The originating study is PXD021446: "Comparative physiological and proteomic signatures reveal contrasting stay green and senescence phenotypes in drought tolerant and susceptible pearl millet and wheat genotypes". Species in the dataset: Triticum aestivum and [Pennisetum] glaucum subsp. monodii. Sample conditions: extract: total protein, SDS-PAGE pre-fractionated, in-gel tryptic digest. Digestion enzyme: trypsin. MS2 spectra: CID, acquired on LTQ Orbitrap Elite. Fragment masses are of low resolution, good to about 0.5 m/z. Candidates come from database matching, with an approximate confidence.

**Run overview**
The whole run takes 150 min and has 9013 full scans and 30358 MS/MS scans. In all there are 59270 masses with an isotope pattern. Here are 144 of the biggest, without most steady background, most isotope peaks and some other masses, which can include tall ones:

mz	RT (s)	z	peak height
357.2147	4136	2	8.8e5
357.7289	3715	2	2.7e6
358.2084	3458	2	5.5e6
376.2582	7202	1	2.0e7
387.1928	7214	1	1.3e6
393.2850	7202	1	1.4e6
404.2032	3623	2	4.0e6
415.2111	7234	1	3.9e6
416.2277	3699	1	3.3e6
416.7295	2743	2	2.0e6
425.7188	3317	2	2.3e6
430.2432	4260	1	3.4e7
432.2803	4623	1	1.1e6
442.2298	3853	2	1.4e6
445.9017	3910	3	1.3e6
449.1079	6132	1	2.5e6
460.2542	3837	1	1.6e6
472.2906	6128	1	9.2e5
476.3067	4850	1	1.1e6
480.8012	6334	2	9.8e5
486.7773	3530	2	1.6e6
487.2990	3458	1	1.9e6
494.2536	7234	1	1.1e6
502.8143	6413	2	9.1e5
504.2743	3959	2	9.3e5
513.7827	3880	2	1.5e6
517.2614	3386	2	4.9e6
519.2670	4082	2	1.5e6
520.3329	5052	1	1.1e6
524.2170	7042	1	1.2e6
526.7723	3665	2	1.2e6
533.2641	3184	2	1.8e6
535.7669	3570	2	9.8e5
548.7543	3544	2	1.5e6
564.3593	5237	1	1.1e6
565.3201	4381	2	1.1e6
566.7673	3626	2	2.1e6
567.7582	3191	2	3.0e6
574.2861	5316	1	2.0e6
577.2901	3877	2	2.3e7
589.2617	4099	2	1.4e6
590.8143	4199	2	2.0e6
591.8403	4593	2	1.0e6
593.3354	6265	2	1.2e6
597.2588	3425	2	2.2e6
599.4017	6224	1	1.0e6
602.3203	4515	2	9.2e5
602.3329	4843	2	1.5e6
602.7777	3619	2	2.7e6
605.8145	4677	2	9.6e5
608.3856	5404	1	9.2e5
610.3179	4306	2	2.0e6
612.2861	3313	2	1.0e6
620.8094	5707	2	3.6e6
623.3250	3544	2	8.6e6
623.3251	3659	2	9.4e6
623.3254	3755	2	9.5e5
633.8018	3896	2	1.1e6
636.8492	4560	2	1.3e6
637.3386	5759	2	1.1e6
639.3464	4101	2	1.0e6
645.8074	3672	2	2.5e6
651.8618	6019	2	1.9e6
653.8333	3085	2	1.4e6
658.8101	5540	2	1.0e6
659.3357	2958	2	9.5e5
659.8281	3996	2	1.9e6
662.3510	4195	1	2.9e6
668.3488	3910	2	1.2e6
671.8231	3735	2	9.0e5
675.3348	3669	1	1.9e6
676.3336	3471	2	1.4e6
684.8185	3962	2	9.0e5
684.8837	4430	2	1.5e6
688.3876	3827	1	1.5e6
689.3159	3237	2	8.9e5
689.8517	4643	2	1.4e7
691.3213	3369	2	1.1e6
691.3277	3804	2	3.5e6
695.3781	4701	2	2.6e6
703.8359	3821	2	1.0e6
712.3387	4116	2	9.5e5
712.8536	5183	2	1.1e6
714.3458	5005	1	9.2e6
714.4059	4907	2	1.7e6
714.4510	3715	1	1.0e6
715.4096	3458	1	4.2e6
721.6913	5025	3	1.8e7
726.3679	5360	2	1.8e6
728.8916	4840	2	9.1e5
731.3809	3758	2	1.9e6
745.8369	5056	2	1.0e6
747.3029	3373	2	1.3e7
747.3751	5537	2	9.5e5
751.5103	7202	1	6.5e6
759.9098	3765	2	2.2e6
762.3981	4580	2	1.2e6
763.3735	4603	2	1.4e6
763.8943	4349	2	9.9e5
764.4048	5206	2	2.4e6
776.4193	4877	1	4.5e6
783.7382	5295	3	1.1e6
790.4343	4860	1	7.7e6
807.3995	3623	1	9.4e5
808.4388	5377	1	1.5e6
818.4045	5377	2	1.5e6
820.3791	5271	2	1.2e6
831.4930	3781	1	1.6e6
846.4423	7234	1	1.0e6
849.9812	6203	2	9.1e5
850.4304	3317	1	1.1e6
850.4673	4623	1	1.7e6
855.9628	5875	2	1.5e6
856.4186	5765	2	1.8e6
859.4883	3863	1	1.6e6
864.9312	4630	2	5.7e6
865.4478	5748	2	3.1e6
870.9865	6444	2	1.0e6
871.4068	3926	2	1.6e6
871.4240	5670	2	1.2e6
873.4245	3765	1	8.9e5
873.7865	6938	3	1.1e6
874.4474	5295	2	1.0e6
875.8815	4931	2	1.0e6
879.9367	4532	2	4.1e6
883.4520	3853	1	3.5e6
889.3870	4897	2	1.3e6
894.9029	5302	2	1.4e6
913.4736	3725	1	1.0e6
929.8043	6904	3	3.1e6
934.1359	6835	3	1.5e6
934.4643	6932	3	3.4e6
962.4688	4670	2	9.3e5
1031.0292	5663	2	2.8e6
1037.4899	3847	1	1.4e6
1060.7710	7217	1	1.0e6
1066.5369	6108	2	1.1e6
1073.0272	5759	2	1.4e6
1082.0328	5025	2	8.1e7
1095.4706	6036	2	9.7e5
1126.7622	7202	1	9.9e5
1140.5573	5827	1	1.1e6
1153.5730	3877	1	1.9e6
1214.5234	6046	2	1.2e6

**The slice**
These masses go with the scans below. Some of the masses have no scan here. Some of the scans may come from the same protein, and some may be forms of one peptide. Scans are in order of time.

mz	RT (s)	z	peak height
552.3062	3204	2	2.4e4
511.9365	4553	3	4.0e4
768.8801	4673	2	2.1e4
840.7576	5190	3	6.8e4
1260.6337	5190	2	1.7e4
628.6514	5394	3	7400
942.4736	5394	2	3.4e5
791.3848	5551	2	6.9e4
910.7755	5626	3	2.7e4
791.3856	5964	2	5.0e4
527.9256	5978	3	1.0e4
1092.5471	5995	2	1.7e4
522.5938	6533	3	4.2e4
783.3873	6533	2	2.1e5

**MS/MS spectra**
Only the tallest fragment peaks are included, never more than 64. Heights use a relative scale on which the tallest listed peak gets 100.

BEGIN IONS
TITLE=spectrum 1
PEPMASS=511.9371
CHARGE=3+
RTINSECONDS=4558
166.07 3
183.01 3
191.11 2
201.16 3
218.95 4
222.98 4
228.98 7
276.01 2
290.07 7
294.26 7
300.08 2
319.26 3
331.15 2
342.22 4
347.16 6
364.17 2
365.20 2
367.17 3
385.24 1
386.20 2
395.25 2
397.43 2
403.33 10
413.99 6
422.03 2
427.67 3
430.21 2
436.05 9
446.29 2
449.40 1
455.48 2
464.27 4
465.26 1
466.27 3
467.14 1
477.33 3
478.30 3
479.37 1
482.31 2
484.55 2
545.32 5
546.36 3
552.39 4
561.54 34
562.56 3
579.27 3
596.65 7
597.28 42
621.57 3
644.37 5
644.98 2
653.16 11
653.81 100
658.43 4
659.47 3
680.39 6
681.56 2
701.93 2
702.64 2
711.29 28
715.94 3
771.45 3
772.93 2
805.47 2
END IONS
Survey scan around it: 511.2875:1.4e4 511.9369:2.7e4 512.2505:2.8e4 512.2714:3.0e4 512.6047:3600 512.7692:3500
Candidate sequences:
#1 LDLAGRDLTDGLM[Oxidation]K [99%]
Labelled peaks: 294.26 (y2) | 464.27 (y4) | 579.27 (y5) | 680.39 (y6) | 561.54 (y10 2+) | 597.28 (y11 2+) | 653.81 (y12 2+) | 436.05 (y12 3+) | 711.29 (y13 2+) | 342.22 (b3) | 478.30 (b9 2+) | 201.16 (a2) | 465.26 (y4 isotope) | 681.56 (y6 isotope)

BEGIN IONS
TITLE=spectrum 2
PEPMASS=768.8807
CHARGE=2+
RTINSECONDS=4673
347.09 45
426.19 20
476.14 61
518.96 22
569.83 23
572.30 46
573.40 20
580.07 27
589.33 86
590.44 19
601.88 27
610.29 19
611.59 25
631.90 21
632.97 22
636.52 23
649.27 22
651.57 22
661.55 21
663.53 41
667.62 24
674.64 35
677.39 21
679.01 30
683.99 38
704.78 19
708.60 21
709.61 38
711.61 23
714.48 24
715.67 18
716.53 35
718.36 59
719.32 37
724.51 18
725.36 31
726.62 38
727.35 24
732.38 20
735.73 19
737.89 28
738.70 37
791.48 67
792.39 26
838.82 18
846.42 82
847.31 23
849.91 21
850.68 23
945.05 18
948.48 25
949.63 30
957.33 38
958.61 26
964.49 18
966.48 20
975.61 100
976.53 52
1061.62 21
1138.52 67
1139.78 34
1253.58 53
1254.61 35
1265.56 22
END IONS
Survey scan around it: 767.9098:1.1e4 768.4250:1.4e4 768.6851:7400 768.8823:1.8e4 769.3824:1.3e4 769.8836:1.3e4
Candidate sequences:
#1 VALDYEQELETAR [99%]
Labelled peaks: 347.09 (y3) | 476.14 (y4) | 589.33 (y5) | 718.36 (y6) | 846.42 (y7) | 975.61 (y8) | 1138.52 (y9) | 569.83 (y9 2+) | 1253.58 (y10) | 683.99 (y11 2+) | 948.48 (b8) | 1061.62 (b9) | 590.44 (y5 isotope) | 847.31 (y7 isotope) | 976.53 (y8 isotope) | 1254.61 (y10 isotope)

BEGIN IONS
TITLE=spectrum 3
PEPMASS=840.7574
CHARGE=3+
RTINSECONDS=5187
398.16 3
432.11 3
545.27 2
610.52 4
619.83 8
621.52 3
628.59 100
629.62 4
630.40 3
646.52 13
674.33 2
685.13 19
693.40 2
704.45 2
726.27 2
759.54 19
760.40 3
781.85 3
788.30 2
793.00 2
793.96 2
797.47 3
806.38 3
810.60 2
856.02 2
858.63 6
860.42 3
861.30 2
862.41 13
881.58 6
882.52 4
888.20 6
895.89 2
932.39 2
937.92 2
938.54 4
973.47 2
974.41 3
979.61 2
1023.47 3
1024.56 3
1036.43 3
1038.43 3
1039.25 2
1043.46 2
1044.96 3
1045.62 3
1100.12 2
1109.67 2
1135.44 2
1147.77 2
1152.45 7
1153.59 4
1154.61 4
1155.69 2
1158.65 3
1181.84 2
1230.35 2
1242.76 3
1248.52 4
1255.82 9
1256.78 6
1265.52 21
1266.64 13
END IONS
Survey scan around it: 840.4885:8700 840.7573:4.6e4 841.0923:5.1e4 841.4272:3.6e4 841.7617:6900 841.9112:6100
Candidate sequences:
#1 TSSAVEK[Carbamyl]NYELPDGQVITIGAER [90%]
Labelled peaks: 545.27 (y5) | 646.52 (y6) | 759.54 (y7) | 858.63 (y8) | 1158.65 (y11) | 1255.82 (y12) | 628.59 (y12 2+) | 685.13 (y13 2+) | 888.20 (y16 2+) | 860.42 (b8) | 1023.47 (b9) | 1152.45 (b10) | 1265.52 (b11) | 881.58 (b16 2+) | 760.40 (y7 isotope) | 861.30 (b8 isotope) | 1153.59 (b10 isotope) | 1256.78 (y12 isotope) | 1266.64 (b11 isotope)

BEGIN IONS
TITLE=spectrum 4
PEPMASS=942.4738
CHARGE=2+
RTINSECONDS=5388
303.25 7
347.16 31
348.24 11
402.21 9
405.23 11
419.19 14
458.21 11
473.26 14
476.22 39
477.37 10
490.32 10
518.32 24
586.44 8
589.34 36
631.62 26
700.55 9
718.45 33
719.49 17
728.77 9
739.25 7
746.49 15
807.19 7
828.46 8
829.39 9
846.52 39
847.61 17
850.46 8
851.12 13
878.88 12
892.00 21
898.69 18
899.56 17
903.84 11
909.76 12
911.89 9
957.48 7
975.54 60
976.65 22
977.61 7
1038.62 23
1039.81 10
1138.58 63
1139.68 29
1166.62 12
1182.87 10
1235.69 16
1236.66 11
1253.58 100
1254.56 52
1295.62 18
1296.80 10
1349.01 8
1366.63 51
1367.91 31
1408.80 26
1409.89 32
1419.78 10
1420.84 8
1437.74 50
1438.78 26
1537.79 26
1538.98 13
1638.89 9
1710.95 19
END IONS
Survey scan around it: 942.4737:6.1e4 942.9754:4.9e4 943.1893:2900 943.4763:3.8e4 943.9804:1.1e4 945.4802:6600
Against scan 2, the neutral mass is about 347.19 Da heavier. Shared peaks include that scan's y3, y4, y5, y6, y7, y8, y9 and y10. Shifted by that mass: scan 2's b8 to 1295.62 (b11 here), b9 to 1408.80 (b12 here).
Candidate sequences:
#1 LAYVALDYEQELETAR [99%]
Labelled peaks: 347.16 (y3) | 476.22 (y4) | 589.34 (y5) | 718.45 (y6) | 846.52 (y7) | 975.54 (y8) | 1138.58 (y9) | 1253.58 (y10) | 1366.63 (y11) | 1437.74 (y12) | 850.46 (y14 2+) | 348.24 (b3) | 518.32 (b5) | 631.62 (b6) | 746.49 (b7) | 1038.62 (b9) | 1166.62 (b10) | 1295.62 (b11) | 1408.80 (b12) | 1537.79 (b13) | 1638.89 (b14) | 458.21 (y4-H2O) | 828.46 (y7-H2O) | 829.39 (y7-NH3) | 957.48 (y8-H2O) | 1235.69 (y10-H2O) | 1419.78 (y12-H2O) | 490.32 (a5) | 477.37 (y4 isotope) | 847.61 (y7 isotope) | 976.65 (y8 isotope) | 1039.81 (b9 isotope) | 1139.68 (y9 isotope) | 1236.66 (y10-H2O isotope) | 1254.56 (y10 isotope) | 1296.80 (b11 isotope) | 1420.84 (y12-H2O isotope) | 1438.78 (y12 isotope) | 1538.98 (b13 isotope)

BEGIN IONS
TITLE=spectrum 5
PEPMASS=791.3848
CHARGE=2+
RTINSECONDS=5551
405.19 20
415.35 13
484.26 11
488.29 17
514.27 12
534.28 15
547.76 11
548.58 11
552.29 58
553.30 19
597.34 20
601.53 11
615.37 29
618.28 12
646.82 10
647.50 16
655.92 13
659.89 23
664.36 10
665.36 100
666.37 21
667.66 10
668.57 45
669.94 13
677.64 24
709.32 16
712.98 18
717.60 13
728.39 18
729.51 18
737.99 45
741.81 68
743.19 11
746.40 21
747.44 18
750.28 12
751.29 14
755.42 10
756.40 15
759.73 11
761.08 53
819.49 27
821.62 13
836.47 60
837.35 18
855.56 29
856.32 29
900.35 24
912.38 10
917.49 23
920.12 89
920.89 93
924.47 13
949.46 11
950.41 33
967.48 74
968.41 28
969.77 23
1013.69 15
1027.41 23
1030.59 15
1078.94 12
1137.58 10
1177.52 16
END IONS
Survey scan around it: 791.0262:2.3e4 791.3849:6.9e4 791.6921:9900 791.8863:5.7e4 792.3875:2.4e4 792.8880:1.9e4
Candidate sequences:
#1 DLTDGLMK[Carbamyl]IM[Oxidation]TER [90%]
Labelled peaks: 405.19 (y3) | 552.29 (y4) | 665.36 (y5) | 836.47 (y6) | 967.48 (y7) | 1137.58 (y9) | 615.37 (b6) | 746.40 (b7) | 917.49 (b8) | 1030.59 (b9) | 1177.52 (b10) | 534.28 (y4-H2O) | 819.49 (y6-NH3) | 949.46 (y7-H2O) | 484.26 (b5-H2O) | 597.34 (b6-H2O) | 728.39 (b7-H2O) | 553.30 (y4 isotope) | 666.37 (y5 isotope) | 837.35 (y6 isotope) | 968.41 (y7 isotope)

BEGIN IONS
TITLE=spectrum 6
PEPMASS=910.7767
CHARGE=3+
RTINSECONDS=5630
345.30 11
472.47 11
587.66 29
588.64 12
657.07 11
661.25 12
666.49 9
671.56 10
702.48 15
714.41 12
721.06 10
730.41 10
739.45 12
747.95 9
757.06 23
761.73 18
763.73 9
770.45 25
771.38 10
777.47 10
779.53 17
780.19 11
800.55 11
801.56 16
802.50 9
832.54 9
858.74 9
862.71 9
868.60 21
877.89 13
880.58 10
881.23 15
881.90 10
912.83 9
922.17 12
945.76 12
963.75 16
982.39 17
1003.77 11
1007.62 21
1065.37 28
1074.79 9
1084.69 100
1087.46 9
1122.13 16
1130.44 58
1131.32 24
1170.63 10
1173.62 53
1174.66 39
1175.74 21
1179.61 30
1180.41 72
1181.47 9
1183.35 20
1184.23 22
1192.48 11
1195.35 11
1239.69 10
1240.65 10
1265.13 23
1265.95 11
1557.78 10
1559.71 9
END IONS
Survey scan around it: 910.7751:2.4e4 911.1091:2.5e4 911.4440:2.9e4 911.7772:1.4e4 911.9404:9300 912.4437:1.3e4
Candidate sequences:
#1 TTGIVMDSGDGVSHTVPIYEGFTLPH [90%]
Labelled peaks: 800.55 (y7) | 1173.62 (y10) | 963.75 (y18 2+) | 1130.44 (y21 2+) | 1179.61 (y22 2+) | 472.47 (b5) | 1557.78 (b16) | 779.53 (b16 2+) | 1183.35 (b23 2+) | 1239.69 (b24 2+) | 868.60 (y16-H2O 2+) | 721.06 (b15-H2O 2+) | 770.45 (b16-H2O 2+) | 1174.66 (y10 isotope)

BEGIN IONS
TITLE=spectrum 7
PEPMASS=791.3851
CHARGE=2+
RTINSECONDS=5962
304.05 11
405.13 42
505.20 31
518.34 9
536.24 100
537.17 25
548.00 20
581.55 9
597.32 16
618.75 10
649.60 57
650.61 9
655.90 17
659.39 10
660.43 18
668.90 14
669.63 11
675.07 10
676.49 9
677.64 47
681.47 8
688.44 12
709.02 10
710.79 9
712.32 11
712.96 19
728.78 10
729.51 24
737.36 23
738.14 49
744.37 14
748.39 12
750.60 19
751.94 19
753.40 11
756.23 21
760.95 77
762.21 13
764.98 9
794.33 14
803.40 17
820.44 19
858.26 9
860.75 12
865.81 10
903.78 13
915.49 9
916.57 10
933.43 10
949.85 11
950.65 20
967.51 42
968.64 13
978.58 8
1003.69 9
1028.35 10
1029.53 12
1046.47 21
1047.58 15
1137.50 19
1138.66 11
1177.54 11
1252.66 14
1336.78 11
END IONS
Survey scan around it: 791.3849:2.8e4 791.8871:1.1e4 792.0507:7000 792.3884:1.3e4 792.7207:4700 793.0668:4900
Same precursor as scan 5, but 7 min later. A modification may sit on another residue here, which would move the fragments between the two sites. Recurring here: that scan's b10, y3, y7 and y9.
Candidate sequences:
#1 DLTDGLM[Oxidation]K[Carbamyl]IMTER [90%]
Labelled peaks: 304.05 (y2) | 405.13 (y3) | 536.24 (y4) | 649.60 (y5) | 820.44 (y6) | 967.51 (y7) | 1137.50 (y9) | 1252.66 (y10) | 677.64 (y11 2+) | 762.21 (b7) | 933.43 (b8) | 1046.47 (b9) | 1177.54 (b10) | 803.40 (y6-NH3) | 597.32 (b6-H2O) | 744.37 (b7-H2O) | 915.49 (b8-H2O) | 1029.53 (b9-NH3) | 537.17 (y4 isotope) | 650.61 (y5 isotope) | 968.64 (y7 isotope) | 1047.58 (b9 isotope) | 1138.66 (y9 isotope)

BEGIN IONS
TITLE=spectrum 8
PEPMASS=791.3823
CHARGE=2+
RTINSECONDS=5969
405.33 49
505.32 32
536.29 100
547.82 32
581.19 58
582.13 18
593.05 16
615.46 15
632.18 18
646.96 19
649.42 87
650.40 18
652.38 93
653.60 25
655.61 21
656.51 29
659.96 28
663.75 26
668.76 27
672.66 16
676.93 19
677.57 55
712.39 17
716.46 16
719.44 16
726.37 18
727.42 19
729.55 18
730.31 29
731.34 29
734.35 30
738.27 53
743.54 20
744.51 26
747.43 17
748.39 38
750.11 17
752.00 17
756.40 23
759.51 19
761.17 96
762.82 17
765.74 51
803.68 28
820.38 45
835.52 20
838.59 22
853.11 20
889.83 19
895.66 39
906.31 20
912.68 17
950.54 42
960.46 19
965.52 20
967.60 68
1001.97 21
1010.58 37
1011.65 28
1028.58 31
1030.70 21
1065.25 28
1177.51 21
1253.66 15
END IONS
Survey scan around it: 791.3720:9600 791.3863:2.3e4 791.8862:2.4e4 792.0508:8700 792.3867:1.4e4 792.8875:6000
Same precursor as scan 5, but 7 min later. A modification may sit on another residue here, which would move the fragments between the two sites. Recurring here: scan 5's b6, b10, y3 and y7.
Candidate sequences:
#1 DLTDGLM[Oxidation]K[Carbamyl]IMTER [90%]
Labelled peaks: 405.33 (y3) | 536.29 (y4) | 649.42 (y5) | 820.38 (y6) | 967.60 (y7) | 677.57 (y11 2+) | 615.46 (b6) | 1177.51 (b10) | 1028.58 (b9-H2O) | 650.40 (y5 isotope)

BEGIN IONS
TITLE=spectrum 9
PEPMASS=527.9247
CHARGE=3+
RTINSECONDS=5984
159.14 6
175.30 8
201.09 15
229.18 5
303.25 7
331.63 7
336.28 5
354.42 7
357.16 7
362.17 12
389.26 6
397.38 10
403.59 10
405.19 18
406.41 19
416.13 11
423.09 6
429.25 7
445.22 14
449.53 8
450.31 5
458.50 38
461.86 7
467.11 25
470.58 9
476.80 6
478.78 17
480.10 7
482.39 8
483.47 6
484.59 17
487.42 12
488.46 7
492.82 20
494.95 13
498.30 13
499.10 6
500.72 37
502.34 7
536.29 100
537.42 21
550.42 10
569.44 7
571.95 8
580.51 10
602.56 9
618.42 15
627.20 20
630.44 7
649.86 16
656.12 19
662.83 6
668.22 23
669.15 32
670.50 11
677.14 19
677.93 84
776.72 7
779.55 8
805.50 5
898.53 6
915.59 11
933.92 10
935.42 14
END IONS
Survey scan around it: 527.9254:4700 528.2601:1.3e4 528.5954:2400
Candidate sequences: unknown

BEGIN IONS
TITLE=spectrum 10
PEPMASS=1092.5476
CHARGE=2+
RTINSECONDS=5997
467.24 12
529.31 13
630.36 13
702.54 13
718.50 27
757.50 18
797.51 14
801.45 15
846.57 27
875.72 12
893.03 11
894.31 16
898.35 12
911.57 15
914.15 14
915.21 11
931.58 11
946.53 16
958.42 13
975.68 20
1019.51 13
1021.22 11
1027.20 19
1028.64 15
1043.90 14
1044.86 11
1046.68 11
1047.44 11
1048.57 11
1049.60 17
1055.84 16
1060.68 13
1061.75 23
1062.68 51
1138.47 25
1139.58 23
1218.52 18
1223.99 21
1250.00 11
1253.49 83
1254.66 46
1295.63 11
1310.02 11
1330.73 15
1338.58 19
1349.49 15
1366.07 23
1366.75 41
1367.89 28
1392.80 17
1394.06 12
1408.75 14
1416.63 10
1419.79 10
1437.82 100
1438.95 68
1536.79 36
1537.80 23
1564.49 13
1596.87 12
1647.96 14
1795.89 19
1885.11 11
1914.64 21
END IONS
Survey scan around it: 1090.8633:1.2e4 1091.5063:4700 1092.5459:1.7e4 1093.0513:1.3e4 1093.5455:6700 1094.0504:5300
Candidate sequences:
#1 EK[Carbamyl]LAYVALDYEQELETAR [30%]
#2 [Carbamyl]-EKLAYVALDYEQELETAR [10%]
Localization is not certain.
Labelled peaks, taking the likeliest candidate: 718.50 (y6) | 846.57 (y7) | 975.68 (y8) | 1138.47 (y9) | 1253.49 (y10) | 1366.75 (y11) | 1437.82 (y12) | 1536.79 (y13) | 931.58 (b8) | 1046.68 (b9) | 1338.58 (b11) | 1419.79 (y12-H2O) | 467.24 (b4-H2O) | 630.36 (b5-H2O) | 801.45 (b7-NH3) | 1028.64 (b9-H2O) | 1254.66 (y10 isotope) | 1367.89 (y11 isotope) | 1438.95 (y12 isotope) | 1537.80 (y13 isotope)

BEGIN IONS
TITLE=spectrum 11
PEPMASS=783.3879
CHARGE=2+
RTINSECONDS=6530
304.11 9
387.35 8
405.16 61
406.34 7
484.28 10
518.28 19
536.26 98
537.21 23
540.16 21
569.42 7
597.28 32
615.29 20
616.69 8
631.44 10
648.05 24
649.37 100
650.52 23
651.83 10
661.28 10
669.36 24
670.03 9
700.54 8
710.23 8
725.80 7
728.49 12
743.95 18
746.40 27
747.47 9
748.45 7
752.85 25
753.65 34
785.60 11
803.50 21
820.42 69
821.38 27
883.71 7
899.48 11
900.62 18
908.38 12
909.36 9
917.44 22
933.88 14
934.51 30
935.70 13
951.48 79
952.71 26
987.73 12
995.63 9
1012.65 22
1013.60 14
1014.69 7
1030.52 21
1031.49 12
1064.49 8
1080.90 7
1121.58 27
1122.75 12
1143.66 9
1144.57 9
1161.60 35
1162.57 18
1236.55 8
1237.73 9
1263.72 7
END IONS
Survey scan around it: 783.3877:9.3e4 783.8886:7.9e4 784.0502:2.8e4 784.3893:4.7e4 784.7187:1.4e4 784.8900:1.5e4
Compared with scan 8, the neutral mass is about 15.99 Da lighter. The peaks in common include scan 8's b6, y3, y4, y5 and y6. Shifted by that mass, divided by the ion's charge: that scan's b10 to 1161.60, y7 to 951.48, y11 2+ to 669.36.
Candidate sequences:
#1 DLTDGLMK[Carbamyl]IMTER [90%]
Labelled peaks: 304.11 (y2) | 405.16 (y3) | 536.26 (y4) | 649.37 (y5) | 820.42 (y6) | 951.48 (y7) | 1064.49 (y8) | 1121.58 (y9) | 1236.55 (y10) | 669.36 (y11 2+) | 725.80 (y12 2+) | 615.29 (b6) | 746.40 (b7) | 917.44 (b8) | 1030.52 (b9) | 1161.60 (b10) | 518.28 (y4-H2O) | 484.28 (b5-H2O) | 597.28 (b6-H2O) | 899.48 (b8-H2O) | 406.34 (y3 isotope) | 537.21 (y4 isotope) | 650.52 (y5 isotope) | 747.47 (b7 isotope) | 821.38 (y6 isotope) | 1031.49 (b9 isotope) | 1122.75 (y9 isotope) | 1162.57 (b10 isotope)

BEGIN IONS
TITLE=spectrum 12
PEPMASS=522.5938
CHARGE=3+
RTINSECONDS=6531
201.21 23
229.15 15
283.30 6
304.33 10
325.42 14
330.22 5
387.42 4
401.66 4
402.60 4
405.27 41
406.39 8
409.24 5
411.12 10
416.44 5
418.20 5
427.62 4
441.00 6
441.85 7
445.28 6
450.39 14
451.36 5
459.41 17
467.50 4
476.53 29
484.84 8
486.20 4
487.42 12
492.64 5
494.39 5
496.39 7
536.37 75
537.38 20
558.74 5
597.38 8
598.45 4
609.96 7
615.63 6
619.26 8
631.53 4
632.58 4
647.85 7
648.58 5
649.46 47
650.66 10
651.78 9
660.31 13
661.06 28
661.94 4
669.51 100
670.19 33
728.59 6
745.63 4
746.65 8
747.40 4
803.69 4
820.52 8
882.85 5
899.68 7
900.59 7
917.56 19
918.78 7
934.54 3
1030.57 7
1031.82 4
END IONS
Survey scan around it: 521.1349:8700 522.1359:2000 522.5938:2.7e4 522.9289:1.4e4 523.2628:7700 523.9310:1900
The same neutral mass as scan 11, at another charge and at about the same time. Recurring here: scan 11's b8, b9, y2, y3, y4, y5, y6 and y11 2+.
Candidate sequences:
#1 DLTDGLMK[Carbamyl]IMTER [90%]
Labelled peaks: 304.33 (y2) | 405.27 (y3) | 536.37 (y4) | 649.46 (y5) | 325.42 (y5 2+) | 820.52 (y6) | 411.12 (y6 2+) | 476.53 (y7 2+) | 619.26 (y10 2+) | 669.51 (y11 2+) | 229.15 (b2) | 330.22 (b3) | 445.28 (b4) | 917.56 (b8) | 459.41 (b8 2+) | 1030.57 (b9) | 631.53 (y5-H2O) | 597.38 (b6-H2O) | 450.39 (b8-H2O 2+) | 201.21 (a2) | 406.39 (y3 isotope) | 537.38 (y4 isotope) | 598.45 (b6-H2O isotope) | 650.66 (y5 isotope)

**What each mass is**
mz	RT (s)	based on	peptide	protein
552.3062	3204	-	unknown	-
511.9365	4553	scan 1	LDLAGRDLTDGLM[Oxidation]K	Actin (A0A9R1G252)
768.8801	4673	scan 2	VALDYEQELETAR	Actin (A0A9R1G252)
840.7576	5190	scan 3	TSSAVEK[Carbamyl]NYELPDGQVITIGAER	Actin (A0A9R1G252)
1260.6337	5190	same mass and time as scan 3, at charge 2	TSSAVEK[Carbamyl]NYELPDGQVITIGAER	Actin (A0A9R1G252)
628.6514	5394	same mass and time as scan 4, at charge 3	LAYVALDYEQELETAR	Actin (A0A9R1G252)
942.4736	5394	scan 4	LAYVALDYEQELETAR	Actin (A0A9R1G252)
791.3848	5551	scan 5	DLTDGLMK[Carbamyl]IM[Oxidation]TER	Actin (A0A9R1G252)
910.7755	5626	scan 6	TTGIVMDSGDGVSHTVPIYEGFTLPH	Actin (A0A9R1G252)
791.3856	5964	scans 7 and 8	DLTDGLM[Oxidation]K[Carbamyl]IMTER	Actin (A0A9R1G252)
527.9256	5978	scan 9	unknown	-
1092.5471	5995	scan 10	EK[Carbamyl]LAYVALDYEQELETAR (only a guess)	Actin (A0A9R1G252), if the peptide is right
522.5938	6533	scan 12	DLTDGLMK[Carbamyl]IMTER	Actin (A0A9R1G252)
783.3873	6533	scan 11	DLTDGLMK[Carbamyl]IMTER	Actin (A0A9R1G252)

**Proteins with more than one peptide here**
- Scans 1, 2, 3, 4, 5, 6, 7, 8, 11 and 12: 6 peptides of Actin (CFC21_048897, A0A9R1G252, Triticum aestivum). These scans cover residues 182-207, 212-230 and 250-288 of its 409 residues. Scan 10 may belong here too.